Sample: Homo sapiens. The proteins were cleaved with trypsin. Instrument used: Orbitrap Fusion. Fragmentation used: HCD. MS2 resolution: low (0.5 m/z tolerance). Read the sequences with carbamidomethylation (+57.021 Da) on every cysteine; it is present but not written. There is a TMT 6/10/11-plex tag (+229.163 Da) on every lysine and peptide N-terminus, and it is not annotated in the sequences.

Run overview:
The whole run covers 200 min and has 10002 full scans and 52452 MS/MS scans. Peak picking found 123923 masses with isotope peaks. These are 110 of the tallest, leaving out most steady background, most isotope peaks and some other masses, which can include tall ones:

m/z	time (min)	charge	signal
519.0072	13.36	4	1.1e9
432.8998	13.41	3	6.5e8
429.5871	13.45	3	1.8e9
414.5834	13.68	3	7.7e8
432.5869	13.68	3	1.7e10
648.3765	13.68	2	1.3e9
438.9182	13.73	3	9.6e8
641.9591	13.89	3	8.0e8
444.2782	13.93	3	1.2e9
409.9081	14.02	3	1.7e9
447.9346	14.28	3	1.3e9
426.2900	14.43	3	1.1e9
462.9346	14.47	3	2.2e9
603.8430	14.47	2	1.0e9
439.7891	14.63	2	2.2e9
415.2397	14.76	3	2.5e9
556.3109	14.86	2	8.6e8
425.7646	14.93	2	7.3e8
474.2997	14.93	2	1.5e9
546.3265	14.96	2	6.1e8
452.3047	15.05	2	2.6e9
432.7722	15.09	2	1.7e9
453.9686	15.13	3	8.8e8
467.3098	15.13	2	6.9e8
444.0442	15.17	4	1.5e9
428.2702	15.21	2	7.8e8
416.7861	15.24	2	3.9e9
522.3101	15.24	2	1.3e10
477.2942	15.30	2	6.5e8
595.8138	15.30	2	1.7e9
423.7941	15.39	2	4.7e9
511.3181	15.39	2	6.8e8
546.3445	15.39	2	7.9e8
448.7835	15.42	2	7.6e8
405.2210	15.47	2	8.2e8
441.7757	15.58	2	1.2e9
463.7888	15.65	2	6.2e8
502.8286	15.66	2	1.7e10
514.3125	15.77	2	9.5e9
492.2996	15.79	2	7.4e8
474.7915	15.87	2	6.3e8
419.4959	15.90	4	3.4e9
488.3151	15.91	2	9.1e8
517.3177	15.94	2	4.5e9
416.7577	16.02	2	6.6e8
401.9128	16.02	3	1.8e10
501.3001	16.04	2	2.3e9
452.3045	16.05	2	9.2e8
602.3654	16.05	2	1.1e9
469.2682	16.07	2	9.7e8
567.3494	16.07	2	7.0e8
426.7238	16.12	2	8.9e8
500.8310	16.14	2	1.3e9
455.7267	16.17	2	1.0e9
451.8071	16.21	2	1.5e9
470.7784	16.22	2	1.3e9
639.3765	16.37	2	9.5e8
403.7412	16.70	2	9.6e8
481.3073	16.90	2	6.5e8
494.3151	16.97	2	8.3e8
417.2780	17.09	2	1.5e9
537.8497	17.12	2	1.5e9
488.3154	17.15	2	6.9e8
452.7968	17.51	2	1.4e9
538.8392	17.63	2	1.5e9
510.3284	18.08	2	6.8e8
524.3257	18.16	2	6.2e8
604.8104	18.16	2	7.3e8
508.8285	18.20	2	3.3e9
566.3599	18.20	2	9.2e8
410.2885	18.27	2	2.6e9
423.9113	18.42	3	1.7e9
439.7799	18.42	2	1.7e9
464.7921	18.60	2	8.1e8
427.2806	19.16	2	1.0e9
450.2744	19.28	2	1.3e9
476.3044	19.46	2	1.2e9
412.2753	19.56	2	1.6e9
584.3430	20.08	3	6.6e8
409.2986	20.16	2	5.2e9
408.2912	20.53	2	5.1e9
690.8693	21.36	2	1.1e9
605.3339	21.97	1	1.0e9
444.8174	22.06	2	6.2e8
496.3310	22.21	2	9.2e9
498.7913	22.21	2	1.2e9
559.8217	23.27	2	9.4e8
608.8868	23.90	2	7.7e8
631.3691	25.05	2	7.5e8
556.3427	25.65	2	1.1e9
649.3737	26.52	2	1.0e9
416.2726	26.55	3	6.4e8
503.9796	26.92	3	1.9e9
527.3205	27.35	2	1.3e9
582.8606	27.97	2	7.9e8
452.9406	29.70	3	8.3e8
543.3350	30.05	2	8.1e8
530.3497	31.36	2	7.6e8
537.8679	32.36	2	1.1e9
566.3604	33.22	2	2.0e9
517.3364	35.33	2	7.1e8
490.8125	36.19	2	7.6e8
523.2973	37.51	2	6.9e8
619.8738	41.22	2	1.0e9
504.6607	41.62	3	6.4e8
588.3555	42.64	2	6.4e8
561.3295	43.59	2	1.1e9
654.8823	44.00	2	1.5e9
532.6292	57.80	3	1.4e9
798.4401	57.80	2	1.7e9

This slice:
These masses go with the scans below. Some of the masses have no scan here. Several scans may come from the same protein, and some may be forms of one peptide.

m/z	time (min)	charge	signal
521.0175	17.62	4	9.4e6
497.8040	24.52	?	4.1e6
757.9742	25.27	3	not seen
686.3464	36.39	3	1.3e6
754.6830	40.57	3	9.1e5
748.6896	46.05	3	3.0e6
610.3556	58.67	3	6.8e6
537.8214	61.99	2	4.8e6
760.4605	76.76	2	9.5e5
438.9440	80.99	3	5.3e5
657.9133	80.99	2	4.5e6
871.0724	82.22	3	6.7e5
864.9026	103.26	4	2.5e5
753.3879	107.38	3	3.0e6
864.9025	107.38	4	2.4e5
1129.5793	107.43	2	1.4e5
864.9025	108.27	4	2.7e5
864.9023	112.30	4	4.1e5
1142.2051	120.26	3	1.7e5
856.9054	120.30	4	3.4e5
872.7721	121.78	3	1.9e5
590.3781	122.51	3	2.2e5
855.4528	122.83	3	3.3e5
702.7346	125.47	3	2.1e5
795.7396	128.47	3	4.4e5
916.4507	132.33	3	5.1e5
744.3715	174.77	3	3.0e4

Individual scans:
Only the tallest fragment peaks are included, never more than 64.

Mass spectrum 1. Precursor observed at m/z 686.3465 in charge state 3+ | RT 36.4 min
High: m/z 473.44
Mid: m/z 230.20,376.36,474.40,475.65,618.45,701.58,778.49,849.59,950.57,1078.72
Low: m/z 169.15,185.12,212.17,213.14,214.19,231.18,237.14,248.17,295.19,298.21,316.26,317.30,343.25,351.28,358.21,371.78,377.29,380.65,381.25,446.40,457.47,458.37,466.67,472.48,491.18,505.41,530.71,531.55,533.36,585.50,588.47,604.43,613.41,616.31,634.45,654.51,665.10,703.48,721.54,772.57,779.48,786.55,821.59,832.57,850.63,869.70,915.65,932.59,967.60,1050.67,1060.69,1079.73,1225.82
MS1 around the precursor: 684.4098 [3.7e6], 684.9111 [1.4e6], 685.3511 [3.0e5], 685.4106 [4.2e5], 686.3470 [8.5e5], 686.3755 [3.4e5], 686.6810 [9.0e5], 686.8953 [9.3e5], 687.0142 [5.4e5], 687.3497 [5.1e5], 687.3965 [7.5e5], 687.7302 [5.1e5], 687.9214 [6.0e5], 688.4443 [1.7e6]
Candidate peptides:
- SESTSGATQFM(ox)PDPK, probability 99%
From: MICOS complex subunit MIC27 (APOOL, Q6UXV4)
Fragment annotation:
ion	m/z
y1	376.36
y2	473.44
y3	588.47
y5	832.57
b1	317.30
b2	446.40
b3	533.36
b4	634.45
b5	721.54
b6	778.49
b7	849.59
b8	950.57
b9	1078.72
b10	1225.82
b10++	613.41
b8-H2O	932.59
a3	505.41
y1 iso1	377.29
y2 iso1	474.40
b6 iso1	779.48
b7 iso1	850.63
b9 iso1	1079.73

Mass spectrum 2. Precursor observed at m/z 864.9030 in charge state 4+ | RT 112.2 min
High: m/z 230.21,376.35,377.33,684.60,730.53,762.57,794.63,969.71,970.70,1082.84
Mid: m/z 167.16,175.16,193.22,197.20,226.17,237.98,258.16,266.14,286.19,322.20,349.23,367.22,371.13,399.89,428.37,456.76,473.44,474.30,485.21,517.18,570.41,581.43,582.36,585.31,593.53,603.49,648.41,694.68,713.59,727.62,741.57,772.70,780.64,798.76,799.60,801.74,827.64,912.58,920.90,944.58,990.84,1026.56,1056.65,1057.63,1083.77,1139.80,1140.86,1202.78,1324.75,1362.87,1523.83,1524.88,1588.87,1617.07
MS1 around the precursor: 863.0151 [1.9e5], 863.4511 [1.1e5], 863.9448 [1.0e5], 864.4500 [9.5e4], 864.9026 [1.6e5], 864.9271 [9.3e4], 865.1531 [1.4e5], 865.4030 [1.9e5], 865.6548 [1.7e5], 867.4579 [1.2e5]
Candidate peptides:
- FPPLGGGGGIGYEANPGVPPATM(ox)SGSMMGSDM(ox)R, probability 30%
- FPPLGGGGGIGYEANPGVPPATMSGSMM(ox)GSDM(ox)R, probability 30%
- FPPLGGGGGIGYEANPGVPPATMSGSM(ox)MGSDM(ox)R, probability 25%
Same sequence; the site is what is uncertain.
From: Splicing factor, proline- and glutamine-rich (SFPQ, P23246)
Fragment annotation, assuming the first:
ion	m/z
y1	175.16
y2	322.20
y5	581.43
y15++	794.63
y18++	920.90
b2++	237.98
b4	684.60
b5	741.57
b6++	399.89
b7++	428.37
b9	969.71
b10	1082.84
b11	1139.80
b11++	570.41
b15	1617.07
b6-H2O	780.64
a5	713.59
a7	827.64
b9 iso1	970.70
b10 iso1	1083.77

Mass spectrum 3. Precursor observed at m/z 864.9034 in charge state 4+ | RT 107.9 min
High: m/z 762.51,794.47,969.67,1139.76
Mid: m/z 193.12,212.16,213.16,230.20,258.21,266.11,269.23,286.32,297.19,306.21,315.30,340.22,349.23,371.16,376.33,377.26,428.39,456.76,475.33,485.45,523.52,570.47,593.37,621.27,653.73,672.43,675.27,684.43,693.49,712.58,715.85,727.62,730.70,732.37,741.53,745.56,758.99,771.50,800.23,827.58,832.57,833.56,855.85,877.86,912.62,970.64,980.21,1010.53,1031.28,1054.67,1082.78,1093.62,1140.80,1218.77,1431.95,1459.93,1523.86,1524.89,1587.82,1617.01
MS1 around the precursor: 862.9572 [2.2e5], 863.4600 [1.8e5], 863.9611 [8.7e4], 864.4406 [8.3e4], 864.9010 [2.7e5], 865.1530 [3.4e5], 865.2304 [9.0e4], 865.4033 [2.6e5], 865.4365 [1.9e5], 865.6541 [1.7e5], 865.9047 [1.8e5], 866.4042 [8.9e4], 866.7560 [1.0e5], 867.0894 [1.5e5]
Candidate peptides:
- FPPLGGGGGIGYEANPGVPPATM(ox)SGSMM(ox)GSDMR, probability 40%
- FPPLGGGGGIGYEANPGVPPATMSGSM(ox)M(ox)GSDMR, probability 30%
- FPPLGGGGGIGYEANPGVPPATM(ox)SGSM(ox)MGSDMR, probability 10%
Same sequence; the site is what is uncertain.
From: Splicing factor, proline- and glutamine-rich (SFPQ, P23246)
Fragment annotation, assuming the first:
ion	m/z
y2	306.21
y6	712.58
y15	1587.82
y15++	794.47
b1	377.26
b4	684.43
b5	741.53
b8	912.62
b9	969.67
b10	1082.78
b11	1139.76
b13	1431.95
b15	1617.01
a1	349.23
a7	827.58
b9 iso1	970.64
b11 iso1	1140.80

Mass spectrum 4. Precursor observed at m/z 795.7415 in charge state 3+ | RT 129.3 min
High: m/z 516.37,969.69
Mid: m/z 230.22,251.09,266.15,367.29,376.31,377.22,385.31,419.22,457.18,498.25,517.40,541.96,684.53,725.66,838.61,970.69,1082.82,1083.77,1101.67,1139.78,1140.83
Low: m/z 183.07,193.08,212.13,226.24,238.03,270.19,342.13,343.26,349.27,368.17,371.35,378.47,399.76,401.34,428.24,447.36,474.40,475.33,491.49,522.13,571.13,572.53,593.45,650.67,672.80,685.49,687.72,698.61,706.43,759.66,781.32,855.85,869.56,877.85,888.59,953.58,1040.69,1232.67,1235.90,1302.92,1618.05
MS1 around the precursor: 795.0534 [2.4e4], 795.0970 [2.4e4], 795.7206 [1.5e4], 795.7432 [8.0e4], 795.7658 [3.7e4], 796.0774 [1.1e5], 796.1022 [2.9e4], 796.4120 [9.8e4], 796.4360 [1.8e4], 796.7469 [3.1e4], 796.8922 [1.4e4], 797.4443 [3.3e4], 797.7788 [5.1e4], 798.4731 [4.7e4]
Candidate peptides:
- FPPLGGGGGIGYEANPGVPPATM, probability 99%
From: Splicing factor, proline- and glutamine-rich (SFPQ, P23246)
Fragment annotation:
ion	m/z
y2	251.09
y4	419.22
y5	516.37
y11	1083.77
b2	474.40
b4	684.53
b5++	371.35
b7	855.85
b9	969.69
b10	1082.82
b10++	541.96
b11	1139.78
b12	1302.92
y4-H2O	401.34
y5-H2O	498.25
a1	349.27
y5 iso1	517.40
b9 iso1	970.69

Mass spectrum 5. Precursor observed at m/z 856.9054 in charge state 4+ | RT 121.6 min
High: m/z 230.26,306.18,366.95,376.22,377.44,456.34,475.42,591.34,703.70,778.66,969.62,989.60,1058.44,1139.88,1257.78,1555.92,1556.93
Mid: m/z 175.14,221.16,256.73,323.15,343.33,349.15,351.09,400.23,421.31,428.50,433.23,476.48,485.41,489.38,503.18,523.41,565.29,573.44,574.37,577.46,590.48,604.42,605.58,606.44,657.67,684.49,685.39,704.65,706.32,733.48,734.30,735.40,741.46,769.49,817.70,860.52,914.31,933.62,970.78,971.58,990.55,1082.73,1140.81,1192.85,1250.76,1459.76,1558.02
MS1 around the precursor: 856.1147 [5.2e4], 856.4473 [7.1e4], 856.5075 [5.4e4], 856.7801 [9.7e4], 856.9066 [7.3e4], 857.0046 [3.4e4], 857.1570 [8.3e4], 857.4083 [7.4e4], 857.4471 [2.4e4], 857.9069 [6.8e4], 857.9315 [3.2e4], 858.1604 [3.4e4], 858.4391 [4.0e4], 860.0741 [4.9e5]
Against scan 4, the neutral mass is about 1039.39 Da heavier. Recurring here: that scan's b4, b9, b10 and b11. Moved by the same mass: scan 4's y5 to 1555.92 (y15 here).
Candidate peptides:
- FPPLGGGGGIGYEANPGVPPATMSGSMMGSDMR, probability 90%
From: Splicing factor, proline- and glutamine-rich (SFPQ, P23246)
Fragment annotation:
ion	m/z
y1	175.14
y2	306.18
y3	421.31
y5	565.29
y8	914.31
y9	971.58
y10	1058.44
y15	1555.92
y15++	778.66
b4	684.49
b5	741.46
b7++	428.50
b9	969.62
b10	1082.73
b11	1139.88
b9 iso1	970.78
b11 iso1	1140.81
y15 iso1	1556.93

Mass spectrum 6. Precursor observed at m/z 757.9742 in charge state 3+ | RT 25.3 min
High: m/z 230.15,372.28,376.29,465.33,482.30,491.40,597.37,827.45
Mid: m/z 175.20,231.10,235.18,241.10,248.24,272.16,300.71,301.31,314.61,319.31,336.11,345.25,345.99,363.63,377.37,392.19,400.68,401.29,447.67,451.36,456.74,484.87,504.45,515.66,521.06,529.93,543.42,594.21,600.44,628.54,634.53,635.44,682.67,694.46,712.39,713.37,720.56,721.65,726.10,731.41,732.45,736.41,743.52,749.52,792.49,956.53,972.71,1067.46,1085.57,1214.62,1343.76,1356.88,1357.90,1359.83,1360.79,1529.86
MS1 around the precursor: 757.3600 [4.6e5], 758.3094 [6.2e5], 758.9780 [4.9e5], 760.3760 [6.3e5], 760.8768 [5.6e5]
Candidate peptides:
- FNHDGEEEEEDDDYGSR, probability 99%
From: Zinc finger CCCH domain-containing protein 14 (ZC3H14, Q6PJT7)
Fragment annotation:
ion	m/z
y1	175.20
y3	319.31
y4	482.30
y5	597.37
y6	712.39
y7	827.45
y8	956.53
y9	1085.57
y9++	543.42
y10	1214.62
b2	491.40
b3	628.54
b4	743.52
b4++	372.28
b5++	400.68
b7++	529.93
y3-H2O	301.31
y6-H2O	694.46
a3	600.44
b6++ or y4-NH3	465.33
y6 iso1	713.37

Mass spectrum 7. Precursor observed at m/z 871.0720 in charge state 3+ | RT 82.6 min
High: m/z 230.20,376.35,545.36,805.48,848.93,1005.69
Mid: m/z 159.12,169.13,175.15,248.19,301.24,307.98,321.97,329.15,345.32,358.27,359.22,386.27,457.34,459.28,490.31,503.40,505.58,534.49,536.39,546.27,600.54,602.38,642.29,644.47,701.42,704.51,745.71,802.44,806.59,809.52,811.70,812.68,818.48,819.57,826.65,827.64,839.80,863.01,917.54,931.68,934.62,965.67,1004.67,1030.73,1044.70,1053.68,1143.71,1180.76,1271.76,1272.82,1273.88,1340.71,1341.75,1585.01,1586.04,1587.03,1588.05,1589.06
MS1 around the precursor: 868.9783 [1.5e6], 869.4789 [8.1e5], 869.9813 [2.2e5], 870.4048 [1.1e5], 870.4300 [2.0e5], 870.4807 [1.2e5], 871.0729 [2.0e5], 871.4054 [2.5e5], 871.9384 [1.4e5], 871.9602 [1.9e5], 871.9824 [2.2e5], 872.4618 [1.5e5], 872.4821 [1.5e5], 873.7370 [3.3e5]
Candidate peptides:
- EWPYCSQCPAVWNGSGAVSAR, probability 99%
From: Syntaxin-binding protein 3 (STXBP3, O00186)
Fragment annotation:
ion	m/z
y1	175.15
y5	503.40
y8	704.51
y9	818.48
y10	1004.67
y13	1271.76
b1	359.22
b2	545.36
b3	642.29
b3++	321.97
b4	805.48
b8	1340.71
immonium W	159.12
b4 iso1	806.59

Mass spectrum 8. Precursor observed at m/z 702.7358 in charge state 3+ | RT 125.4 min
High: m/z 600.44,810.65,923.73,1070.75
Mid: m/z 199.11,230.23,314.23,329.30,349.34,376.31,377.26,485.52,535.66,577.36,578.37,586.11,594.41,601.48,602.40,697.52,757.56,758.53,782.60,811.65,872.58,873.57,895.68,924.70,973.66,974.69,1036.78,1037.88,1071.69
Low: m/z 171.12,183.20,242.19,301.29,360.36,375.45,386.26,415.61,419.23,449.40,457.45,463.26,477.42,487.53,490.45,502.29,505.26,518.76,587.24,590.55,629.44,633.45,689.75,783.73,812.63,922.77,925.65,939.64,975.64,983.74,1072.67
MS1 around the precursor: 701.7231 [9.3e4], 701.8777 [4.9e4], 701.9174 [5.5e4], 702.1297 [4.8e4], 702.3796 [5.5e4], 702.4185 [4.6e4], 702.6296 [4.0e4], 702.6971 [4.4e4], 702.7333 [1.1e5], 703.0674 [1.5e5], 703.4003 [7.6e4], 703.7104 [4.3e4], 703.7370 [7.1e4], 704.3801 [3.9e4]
Candidate peptides:
- VGVDPLIIPTDYW(diox)K, probability 90%
From: Xaa-Pro aminopeptidase 1 (XPNPEP1, Q9NQW7)
Fragment annotation:
ion	m/z
y1	376.31
y2	594.41
y3	757.56
y4	872.58
y5	973.66
y5++	487.53
y6	1070.75
b1	329.30
b2	386.26
b3	485.52
b4	600.44
b5	697.52
b6	810.65
b7	923.73
b8	1036.78
a3	457.45
a6	782.60
y1 iso1	377.26
b4 iso1	601.48
y3 iso1	758.53
b7 iso1	924.70
y6 iso1	1071.69

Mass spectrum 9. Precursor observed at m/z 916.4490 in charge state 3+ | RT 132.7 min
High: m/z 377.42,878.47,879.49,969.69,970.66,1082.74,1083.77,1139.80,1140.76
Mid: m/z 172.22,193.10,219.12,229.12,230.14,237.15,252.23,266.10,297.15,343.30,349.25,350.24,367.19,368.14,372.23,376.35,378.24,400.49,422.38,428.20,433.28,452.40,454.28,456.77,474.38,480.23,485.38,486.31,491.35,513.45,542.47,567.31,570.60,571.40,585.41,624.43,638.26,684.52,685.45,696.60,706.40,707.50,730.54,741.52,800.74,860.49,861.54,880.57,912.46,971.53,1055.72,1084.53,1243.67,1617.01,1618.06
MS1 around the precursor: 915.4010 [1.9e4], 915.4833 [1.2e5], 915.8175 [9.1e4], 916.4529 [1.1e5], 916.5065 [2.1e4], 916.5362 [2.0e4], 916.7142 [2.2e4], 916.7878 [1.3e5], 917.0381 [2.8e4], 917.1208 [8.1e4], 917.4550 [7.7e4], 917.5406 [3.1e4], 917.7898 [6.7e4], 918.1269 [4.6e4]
Compared with scan 4, the neutral mass is about 362.12 Da heavier. The peaks in common include that scan's b2, b4, b9, b10 and b11. Moved by the same mass: that scan's y5 to 878.47 (y9 here).
Candidate peptides:
- FPPLGGGGGIGYEANPGVPPATMSGSM, probability 90%
From: Splicing factor, proline- and glutamine-rich (SFPQ, P23246)
Fragment annotation:
ion	m/z
y2	237.15
y9	878.47
b1	377.42
b2	474.38
b3	571.40
b4	684.52
b5	741.52
b9	969.69
b9++	485.38
b10	1082.74
b11	1139.80
b11++	570.60
b15	1617.01
y2-H2O	219.12
y9-H2O	860.49
a1	349.25
y9-H2O iso1	861.54
y9 iso1	879.49
b15 iso1	1618.06

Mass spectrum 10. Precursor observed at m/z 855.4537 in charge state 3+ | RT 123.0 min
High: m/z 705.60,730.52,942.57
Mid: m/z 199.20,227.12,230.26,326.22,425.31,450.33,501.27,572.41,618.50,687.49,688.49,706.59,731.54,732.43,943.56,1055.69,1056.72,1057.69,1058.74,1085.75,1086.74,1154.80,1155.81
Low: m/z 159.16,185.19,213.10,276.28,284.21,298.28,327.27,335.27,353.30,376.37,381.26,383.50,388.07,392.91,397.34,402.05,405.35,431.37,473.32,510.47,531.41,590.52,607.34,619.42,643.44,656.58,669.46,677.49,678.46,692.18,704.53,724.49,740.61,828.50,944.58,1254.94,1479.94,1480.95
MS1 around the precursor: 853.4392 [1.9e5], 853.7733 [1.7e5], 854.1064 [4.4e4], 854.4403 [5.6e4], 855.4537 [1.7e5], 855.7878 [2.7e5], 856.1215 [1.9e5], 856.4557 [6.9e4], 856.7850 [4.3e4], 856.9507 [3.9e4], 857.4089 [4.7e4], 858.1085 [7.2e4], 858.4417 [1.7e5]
Candidate peptides:
- TSLSSPPWPEVVLPDPVEETR, probability 99%
From: Large ribosomal subunit protein bL21m (MRPL21, Q7Z2W9)
Fragment annotation:
ion	m/z
y2	276.28
y3	405.35
y6	730.52
y8	942.57
y9	1055.69
y12++	692.18
y13	1479.94
y13++	740.61
b3	531.41
b4	618.50
b5	705.60
b5++	353.30
b6++	402.05
b8	1085.75
b10++	656.58
y7-NH3	828.50
b5-H2O	687.49
a4	590.52
a8	1057.69
y10 or a9	1154.80
immonium W	159.16
b4 iso1	619.42
b5-H2O iso1	688.49
b5 iso1	706.59
y6 iso1	731.54
y8 iso1	943.56
y9 iso1	1056.72
b8 iso1	1086.74
y13 iso1	1480.95

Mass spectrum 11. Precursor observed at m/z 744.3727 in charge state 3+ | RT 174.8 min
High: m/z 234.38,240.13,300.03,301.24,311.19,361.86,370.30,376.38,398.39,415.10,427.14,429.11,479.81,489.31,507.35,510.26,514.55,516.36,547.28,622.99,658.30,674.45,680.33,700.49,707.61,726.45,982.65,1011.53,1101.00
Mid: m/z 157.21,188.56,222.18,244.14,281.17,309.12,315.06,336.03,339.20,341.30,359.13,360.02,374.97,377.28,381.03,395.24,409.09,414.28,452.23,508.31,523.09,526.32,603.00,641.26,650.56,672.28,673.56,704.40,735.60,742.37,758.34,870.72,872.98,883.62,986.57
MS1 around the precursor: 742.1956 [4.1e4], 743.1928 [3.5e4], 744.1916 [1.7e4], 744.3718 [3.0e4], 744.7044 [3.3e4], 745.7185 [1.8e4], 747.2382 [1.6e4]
Candidate peptides: unidentified

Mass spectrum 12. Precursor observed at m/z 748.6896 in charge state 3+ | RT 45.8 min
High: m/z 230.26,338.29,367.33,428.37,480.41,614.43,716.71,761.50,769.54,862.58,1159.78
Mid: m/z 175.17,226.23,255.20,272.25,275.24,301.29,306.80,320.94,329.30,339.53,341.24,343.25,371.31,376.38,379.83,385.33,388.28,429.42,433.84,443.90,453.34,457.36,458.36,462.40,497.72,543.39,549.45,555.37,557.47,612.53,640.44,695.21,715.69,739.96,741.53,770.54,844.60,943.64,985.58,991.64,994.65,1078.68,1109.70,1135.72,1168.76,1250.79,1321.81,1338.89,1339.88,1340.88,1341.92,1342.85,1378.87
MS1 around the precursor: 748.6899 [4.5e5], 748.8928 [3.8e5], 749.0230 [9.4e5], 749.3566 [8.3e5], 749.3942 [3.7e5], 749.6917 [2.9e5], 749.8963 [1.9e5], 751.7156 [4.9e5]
Candidate peptides:
- HLCEPGADGSETFADGVPR, probability 99%
From: Chromodomain-helicase-DNA-binding protein 3 (CHD3, Q12873)
Fragment annotation:
ion	m/z
y1	175.17
y2	272.25
y3	371.31
y4	428.37
y5	543.39
y6	614.43
y7	761.50
y8	862.58
y9	991.64
y10	1078.68
y11	1135.72
y12	1250.79
y13	1321.81
y14	1378.87
b1	367.33
b2	480.41
b3	640.44
b3++	320.94
b4	769.54
b4++	385.33
b5++	433.84
b7	994.65
b8	1109.70
b8++	555.37
y2-NH3	255.20
y8-H2O	844.60
a3	612.53
a4	741.53
b2-H2O or b6++	462.40
y4 iso1	429.42
b4 iso1	770.54

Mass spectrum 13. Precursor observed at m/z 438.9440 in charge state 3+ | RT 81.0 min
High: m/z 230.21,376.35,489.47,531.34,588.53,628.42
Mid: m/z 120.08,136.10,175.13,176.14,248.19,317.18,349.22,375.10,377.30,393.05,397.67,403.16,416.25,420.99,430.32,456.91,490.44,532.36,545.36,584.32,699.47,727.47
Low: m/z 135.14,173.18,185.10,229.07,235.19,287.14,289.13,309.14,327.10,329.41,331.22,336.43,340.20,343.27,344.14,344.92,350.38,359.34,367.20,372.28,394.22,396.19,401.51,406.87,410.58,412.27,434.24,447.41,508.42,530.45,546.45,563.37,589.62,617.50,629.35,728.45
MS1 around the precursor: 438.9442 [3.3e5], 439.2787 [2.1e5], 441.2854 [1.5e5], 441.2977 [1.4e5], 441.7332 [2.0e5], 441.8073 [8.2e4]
Candidate peptides:
- WDPVVLK, probability 98%
From: U3 small nucleolar RNA-associated protein 14 homolog A (UTP14A, Q9BVJ6)
Fragment annotation:
ion	m/z
y1	376.35
y2	489.47
y3	588.53
y5++	393.05
b1	416.25
b2	531.34
b3	628.42
b4	727.47
y1-NH3	359.34
y1 iso1	377.30
y2 iso1	490.44
b2 iso1	532.36
y3 iso1	589.62
b3 iso1	629.35
b4 iso1	728.45

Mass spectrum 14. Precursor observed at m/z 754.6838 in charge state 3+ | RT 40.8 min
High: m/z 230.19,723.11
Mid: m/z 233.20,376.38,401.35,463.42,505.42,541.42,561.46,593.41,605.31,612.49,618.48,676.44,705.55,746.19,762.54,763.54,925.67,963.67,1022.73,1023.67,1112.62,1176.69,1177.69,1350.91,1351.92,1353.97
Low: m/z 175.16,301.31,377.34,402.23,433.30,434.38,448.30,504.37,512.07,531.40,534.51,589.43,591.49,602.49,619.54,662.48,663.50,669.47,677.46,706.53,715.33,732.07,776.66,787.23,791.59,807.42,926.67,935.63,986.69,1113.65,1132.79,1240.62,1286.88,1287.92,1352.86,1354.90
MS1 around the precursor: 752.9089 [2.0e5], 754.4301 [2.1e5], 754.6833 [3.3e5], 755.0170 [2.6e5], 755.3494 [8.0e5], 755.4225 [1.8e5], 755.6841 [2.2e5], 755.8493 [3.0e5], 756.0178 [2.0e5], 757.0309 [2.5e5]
Candidate peptides:
- M(ox)GGGGAMNM(ox)GDPYGSGGQK, probability 80%
- M(ox)GGGGAM(ox)NMGDPYGSGGQK, probability 20%
Same sequence; the site is what is uncertain.
From: Splicing factor, proline- and glutamine-rich (SFPQ, P23246)
Fragment annotation, assuming the first:
ion	m/z
y1	376.38
y2	504.37
y3	561.46
y4	618.48
y5	705.55
y6	762.54
y7	925.67
y8	1022.73
y8++	512.07
b2	434.38
b5	605.31
b6	676.44
b7	807.42
b11	1240.62
b12++	669.47
y10-H2O	1176.69
y11-H2O++	662.48
a3 or y7++	463.42
y4 iso1	619.54
b6 iso1	677.46
y5 iso1	706.53
y6 iso1	763.54
y7 iso1	926.67
y8 iso1	1023.67
y10-H2O iso1	1177.69

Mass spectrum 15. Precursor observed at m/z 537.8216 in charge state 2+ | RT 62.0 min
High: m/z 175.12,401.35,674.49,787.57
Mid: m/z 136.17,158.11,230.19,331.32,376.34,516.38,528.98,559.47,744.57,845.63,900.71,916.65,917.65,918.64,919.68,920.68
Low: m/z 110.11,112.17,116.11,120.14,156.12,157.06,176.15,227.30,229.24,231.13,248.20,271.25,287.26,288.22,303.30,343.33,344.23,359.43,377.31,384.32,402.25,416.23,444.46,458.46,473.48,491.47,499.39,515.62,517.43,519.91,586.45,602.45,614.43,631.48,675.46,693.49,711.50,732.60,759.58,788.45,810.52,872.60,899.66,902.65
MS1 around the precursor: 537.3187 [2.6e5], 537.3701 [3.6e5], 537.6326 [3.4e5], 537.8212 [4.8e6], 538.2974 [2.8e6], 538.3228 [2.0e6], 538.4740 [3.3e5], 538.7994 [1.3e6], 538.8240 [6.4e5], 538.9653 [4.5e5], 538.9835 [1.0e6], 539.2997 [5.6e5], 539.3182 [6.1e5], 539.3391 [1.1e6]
Candidate peptides:
- TIDDLLR, probability 99%
From: E3 ubiquitin-protein ligase RAD18 (RAD18, Q9NS91)
Fragment annotation:
ion	m/z
y1	175.12
y2	288.22
y3	401.35
y4	516.38
y5	631.48
y6	744.57
b1	331.32
b2	444.46
b3	559.47
b4	674.49
b5	787.57
b6	900.71
y2-NH3	271.25
y3-NH3	384.32
y4-NH3	499.39
y5-NH3	614.43
a1	303.30
a5	759.58
parent-H2O++	528.98
y3 iso1	402.25
y4 iso1	517.43
b4 iso1	675.46
b5 iso1	788.45

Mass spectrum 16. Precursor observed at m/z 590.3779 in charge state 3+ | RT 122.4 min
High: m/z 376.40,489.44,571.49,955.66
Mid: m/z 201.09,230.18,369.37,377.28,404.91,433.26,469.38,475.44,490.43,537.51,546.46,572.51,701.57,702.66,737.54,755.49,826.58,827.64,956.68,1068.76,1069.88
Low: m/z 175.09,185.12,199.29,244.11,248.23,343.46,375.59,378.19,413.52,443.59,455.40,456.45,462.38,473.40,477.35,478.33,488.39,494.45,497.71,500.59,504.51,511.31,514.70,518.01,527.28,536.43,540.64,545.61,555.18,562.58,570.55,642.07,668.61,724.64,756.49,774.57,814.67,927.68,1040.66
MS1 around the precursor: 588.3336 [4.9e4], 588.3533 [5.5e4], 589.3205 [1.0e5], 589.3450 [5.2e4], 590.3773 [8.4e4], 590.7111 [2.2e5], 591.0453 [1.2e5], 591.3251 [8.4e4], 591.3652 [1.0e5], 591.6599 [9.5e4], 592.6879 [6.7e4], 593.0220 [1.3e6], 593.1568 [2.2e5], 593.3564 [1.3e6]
Candidate peptides:
- LLDPSAEIIVLK, probability 99%
From: Ubiquitin carboxyl-terminal hydrolase 28 (USP28, Q96RU2)
Fragment annotation:
ion	m/z
y1	376.40
y2	489.44
y4	701.57
y5	814.67
b1	343.46
b2	456.45
b3	571.49
b4	668.61
b5	755.49
b6	826.58
b7	955.66
b8	1068.76
y3-H2O	570.55
b5-H2O	737.54
b6-H2O++	404.91
b7-H2O++	469.38
y1 iso1	377.28
y2 iso1	490.43
y4 iso1	702.66
b5 iso1	756.49
b6 iso1	827.64
b7 iso1	956.68
b8 iso1	1069.88

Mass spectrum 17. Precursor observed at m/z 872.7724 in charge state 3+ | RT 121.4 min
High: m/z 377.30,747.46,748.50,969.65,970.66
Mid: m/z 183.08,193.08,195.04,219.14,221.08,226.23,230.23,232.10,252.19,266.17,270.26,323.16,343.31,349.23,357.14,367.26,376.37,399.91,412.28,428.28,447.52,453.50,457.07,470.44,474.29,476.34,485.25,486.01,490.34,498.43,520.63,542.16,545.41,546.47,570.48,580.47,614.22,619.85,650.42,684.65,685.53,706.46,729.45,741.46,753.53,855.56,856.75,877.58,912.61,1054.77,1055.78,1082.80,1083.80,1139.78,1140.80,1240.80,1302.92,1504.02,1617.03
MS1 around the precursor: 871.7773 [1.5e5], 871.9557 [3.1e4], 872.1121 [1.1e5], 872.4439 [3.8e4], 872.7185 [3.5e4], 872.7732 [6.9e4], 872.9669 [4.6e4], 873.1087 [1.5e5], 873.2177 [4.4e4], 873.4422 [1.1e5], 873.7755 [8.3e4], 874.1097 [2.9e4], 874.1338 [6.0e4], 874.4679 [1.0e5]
Against scan 9, the neutral mass is about 131.03 Da lighter. Recurring here: scan 9's b2, b4, b5, b9, b10, b11, b11++ and b15. Moved by the same mass: scan 9's y9 to 747.46 (y8 here).
Candidate peptides:
- FPPLGGGGGIGYEANPGVPPATMSGS, probability 99%
From: Splicing factor, proline- and glutamine-rich (SFPQ, P23246)
Fragment annotation:
ion	m/z
y7	650.42
y8	747.46
b1	377.30
b2	474.29
b4	684.65
b5	741.46
b7	855.56
b8	912.61
b8++	457.07
b9	969.65
b10	1082.80
b11	1139.78
b11++	570.48
b12	1302.92
b15	1617.03
y8-H2O	729.45
a1	349.23
a10	1054.77
y8 iso1	748.50
b9 iso1	970.66
b11 iso1	1140.80

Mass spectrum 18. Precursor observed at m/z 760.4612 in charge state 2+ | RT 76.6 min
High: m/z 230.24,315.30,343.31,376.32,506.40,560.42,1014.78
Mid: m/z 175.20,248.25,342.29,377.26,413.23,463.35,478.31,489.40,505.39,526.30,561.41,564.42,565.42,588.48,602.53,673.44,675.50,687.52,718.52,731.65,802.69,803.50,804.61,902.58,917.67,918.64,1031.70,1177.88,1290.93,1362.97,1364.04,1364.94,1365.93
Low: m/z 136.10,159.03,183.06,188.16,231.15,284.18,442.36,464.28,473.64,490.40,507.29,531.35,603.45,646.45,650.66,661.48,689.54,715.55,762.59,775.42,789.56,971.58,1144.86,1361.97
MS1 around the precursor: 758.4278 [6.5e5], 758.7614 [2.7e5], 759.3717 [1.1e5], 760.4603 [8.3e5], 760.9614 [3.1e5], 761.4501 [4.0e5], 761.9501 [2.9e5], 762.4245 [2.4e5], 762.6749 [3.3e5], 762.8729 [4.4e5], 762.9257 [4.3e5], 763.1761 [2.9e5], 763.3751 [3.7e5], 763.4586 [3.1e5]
Candidate peptides:
- LYPDAEIIK, probability 99%
From: Histone-lysine N-methyltransferase NSD3 (NSD3, Q9BZ95)
Fragment annotation:
ion	m/z
y1	376.32
y2	489.40
y3	602.53
y4	731.65
y5	802.69
y6	917.67
y7	1014.78
y8	1177.88
b1	343.31
b2	506.40
b3	603.45
b4	718.52
b5	789.56
b6	918.64
b7	1031.70
b8	1144.86
a1	315.30
a2	478.31
immonium Y	136.10
y1 iso1	377.26
y2 iso1	490.40
b2 iso1	507.29
y5 iso1	803.50

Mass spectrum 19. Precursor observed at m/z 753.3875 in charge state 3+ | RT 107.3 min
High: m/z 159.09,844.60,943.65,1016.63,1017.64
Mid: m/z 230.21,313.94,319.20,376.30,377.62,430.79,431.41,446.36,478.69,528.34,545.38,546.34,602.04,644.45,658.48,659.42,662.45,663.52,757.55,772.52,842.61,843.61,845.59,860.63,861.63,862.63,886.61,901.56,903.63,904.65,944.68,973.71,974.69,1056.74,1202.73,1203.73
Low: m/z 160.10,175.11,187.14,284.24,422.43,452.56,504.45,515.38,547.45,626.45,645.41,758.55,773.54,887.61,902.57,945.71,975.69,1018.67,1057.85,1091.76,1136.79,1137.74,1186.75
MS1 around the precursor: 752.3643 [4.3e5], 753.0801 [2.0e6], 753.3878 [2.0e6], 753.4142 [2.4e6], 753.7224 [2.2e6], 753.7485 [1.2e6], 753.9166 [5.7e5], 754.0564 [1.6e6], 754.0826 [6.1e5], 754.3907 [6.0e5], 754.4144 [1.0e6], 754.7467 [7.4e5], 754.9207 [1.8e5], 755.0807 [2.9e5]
Candidate peptides:
- DTPTQEDWLVSVLPEGSR, probability 99%
From: Xaa-Pro aminopeptidase 1 (XPNPEP1, Q9NQW7)
Fragment annotation:
ion	m/z
y1	175.11
y3	319.20
y5	545.38
y6	658.48
y7	757.55
y8	844.60
y9	943.65
y10	1056.74
b2	446.36
b4	644.45
b5	772.52
b6	901.56
b7	1016.63
b8	1202.73
b8++	602.04
y5-NH3	528.34
b4-H2O	626.45
a3	515.38
immonium W	159.09
y5 iso1	546.34
b4 iso1	645.41
y6 iso1	659.42
y7 iso1	758.55
b5 iso1	773.54
y8 iso1	845.59
b6 iso1	902.57
y9 iso1	944.68
b7 iso1	1017.64
y10 iso1	1057.85
b8 iso1	1203.73

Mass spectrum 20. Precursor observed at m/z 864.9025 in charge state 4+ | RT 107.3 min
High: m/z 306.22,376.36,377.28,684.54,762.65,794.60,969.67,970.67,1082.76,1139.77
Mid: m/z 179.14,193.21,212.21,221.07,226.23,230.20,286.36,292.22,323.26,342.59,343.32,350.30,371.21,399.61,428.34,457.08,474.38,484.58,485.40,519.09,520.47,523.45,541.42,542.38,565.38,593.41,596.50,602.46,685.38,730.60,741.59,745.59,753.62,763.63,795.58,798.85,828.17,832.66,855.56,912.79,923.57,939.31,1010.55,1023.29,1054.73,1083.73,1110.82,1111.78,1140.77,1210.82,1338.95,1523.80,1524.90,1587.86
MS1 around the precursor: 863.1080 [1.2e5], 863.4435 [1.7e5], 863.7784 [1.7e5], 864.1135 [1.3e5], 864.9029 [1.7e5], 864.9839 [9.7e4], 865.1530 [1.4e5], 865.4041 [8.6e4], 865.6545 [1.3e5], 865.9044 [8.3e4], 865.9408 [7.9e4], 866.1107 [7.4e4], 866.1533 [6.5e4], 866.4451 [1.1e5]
Candidate peptides:
- FPPLGGGGGIGYEANPGVPPATM(ox)SGSMM(ox)GSDMR, probability 35%
- FPPLGGGGGIGYEANPGVPPATM(ox)SGSM(ox)MGSDMR, probability 30%
- FPPLGGGGGIGYEANPGVPPATMSGSM(ox)M(ox)GSDMR, probability 25%
Same sequence; the site is what is uncertain.
From: Splicing factor, proline- and glutamine-rich (SFPQ, P23246)
Fragment annotation, assuming the first:
ion	m/z
y2	306.22
y5	565.38
y15	1587.86
y15++	794.60
b1	377.28
b2	474.38
b4	684.54
b5	741.59
b7	855.56
b8++	457.08
b9	969.67
b10	1082.76
b11	1139.77
a10	1054.73
b9 iso1	970.67
b10 iso1	1083.73
b11 iso1	1140.77

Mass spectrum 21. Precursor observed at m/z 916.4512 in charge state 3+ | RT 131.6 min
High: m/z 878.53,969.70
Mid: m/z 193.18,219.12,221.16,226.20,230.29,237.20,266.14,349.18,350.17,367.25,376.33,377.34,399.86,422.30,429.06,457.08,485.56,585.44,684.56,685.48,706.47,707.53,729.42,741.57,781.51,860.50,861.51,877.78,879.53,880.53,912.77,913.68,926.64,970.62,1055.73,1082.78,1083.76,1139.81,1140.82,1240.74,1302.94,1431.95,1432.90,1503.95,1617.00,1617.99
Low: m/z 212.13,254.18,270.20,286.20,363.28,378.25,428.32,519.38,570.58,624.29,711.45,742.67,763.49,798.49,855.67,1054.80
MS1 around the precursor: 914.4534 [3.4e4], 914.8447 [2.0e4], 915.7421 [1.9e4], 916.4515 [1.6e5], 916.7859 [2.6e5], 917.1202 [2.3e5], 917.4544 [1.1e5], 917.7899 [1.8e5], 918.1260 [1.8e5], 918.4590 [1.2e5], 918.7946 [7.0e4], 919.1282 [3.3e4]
The same precursor as scan 9. The peaks in common include that scan's b9, b9++, b10, b11, b11++, b15, y2 and y9.
Candidate peptides:
- FPPLGGGGGIGYEANPGVPPATMSGSM, probability 99%
From: Splicing factor, proline- and glutamine-rich (SFPQ, P23246)
Fragment annotation:
ion	m/z
y2	237.20
y8	781.51
y9	878.53
b1	377.34
b4	684.56
b5	741.57
b6	798.49
b7	855.67
b8	912.77
b8++	457.08
b9	969.70
b9++	485.56
b10	1082.78
b11	1139.81
b11++	570.58
b12	1302.94
b13	1431.95
b15	1617.00
y4-H2O	363.28
y8-H2O	763.49
y9-H2O	860.50
b18-H2O++	926.64
a10	1054.80
b4 iso1	685.48
y9-H2O iso1	861.51
y9 iso1	879.53
b9 iso1	970.62
b10 iso1	1083.76
b11 iso1	1140.82
b13 iso1	1432.90
b15 iso1	1617.99

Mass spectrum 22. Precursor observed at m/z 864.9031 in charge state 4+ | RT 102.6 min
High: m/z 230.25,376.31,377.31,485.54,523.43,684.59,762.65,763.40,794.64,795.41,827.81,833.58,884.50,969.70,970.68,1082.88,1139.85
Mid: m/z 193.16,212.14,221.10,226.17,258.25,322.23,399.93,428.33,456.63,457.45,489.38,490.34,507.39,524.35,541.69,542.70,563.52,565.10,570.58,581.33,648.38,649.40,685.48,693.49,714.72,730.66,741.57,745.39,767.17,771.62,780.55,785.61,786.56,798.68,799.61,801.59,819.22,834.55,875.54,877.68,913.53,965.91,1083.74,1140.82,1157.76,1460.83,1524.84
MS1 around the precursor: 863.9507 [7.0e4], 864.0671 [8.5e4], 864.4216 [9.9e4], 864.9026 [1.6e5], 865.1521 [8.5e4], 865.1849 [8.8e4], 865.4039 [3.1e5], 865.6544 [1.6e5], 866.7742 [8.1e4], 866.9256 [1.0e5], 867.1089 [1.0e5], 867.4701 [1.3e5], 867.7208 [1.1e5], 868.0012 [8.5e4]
Candidate peptides:
- FPPLGGGGGIGYEANPGVPPATM(ox)SGSMMGSDM(ox)R, probability 35%
- FPPLGGGGGIGYEANPGVPPATMSGSM(ox)MGSDM(ox)R, probability 30%
- FPPLGGGGGIGYEANPGVPPATMSGSMM(ox)GSDM(ox)R, probability 25%
Same sequence; the site is what is uncertain.
From: Splicing factor, proline- and glutamine-rich (SFPQ, P23246)
Fragment annotation, assuming the first:
ion	m/z
y2	322.23
y5	581.33
y15++	794.64
b4	684.59
b5	741.57
b6	798.68
b6++	399.93
b9	969.70
b10	1082.88
b11	1139.85
b11++	570.58
y4-NH3	507.39
y8-NH3	913.53
b6-H2O	780.55
b4 iso1	685.48
b9 iso1	970.68
b10 iso1	1083.74
b11 iso1	1140.82

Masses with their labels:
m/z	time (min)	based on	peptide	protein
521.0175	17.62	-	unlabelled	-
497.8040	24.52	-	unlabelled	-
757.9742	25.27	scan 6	FNHDGEEEEEDDDYGSR	ZC3H14
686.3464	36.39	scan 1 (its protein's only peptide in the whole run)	SESTSGATQFM(ox)PDPK	APOOL (rests on one peptide)
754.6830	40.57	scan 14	M(ox)GGGGAMNM(ox)GDPYGSGGQK (site uncertain)	SFPQ
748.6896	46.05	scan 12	HLCEPGADGSETFADGVPR	CHD3
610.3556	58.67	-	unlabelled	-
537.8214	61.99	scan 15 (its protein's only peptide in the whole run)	TIDDLLR	RAD18 (rests on one peptide)
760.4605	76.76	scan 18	LYPDAEIIK	NSD3
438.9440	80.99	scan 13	WDPVVLK	UTP14A
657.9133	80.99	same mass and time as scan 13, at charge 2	WDPVVLK	UTP14A
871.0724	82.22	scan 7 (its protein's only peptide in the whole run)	EWPYCSQCPAVWNGSGAVSAR	STXBP3 (rests on one peptide)
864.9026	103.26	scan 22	FPPLGGGGGIGYEANPGVPPATM(ox)SGSMMGSDM(ox)R (site uncertain)	SFPQ
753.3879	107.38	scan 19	DTPTQEDWLVSVLPEGSR	XPNPEP1
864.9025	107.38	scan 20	FPPLGGGGGIGYEANPGVPPATM(ox)SGSMM(ox)GSDMR (site uncertain)	SFPQ
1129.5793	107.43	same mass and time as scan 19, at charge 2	DTPTQEDWLVSVLPEGSR	XPNPEP1
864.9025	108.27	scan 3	FPPLGGGGGIGYEANPGVPPATM(ox)SGSMM(ox)GSDMR (site uncertain)	SFPQ
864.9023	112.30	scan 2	FPPLGGGGGIGYEANPGVPPATM(ox)SGSMMGSDM(ox)R (site uncertain)	SFPQ
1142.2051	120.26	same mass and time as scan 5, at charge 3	FPPLGGGGGIGYEANPGVPPATMSGSMMGSDMR	SFPQ
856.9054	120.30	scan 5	FPPLGGGGGIGYEANPGVPPATMSGSMMGSDMR	SFPQ
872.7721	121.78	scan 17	FPPLGGGGGIGYEANPGVPPATMSGS	SFPQ
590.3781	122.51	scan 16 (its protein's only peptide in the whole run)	LLDPSAEIIVLK	USP28 (rests on one peptide)
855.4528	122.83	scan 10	TSLSSPPWPEVVLPDPVEETR	MRPL21
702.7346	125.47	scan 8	VGVDPLIIPTDYW(diox)K	XPNPEP1
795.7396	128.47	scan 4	FPPLGGGGGIGYEANPGVPPATM	SFPQ
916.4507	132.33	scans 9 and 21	FPPLGGGGGIGYEANPGVPPATMSGSM	SFPQ
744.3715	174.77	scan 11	unlabelled	-

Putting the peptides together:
- Scans 2, 3, 4, 5, 9, 14, 17, 20, 21 and 22: 5 peptides of Splicing factor, proline- and glutamine-rich (SFPQ, P23246). These scans cover residues 612-663 of its 707 residues.
- Scans 8 and 19: 2 peptides of Xaa-Pro aminopeptidase 1 (XPNPEP1, Q9NQW7). These scans cover residues 99-130 of its 623 residues.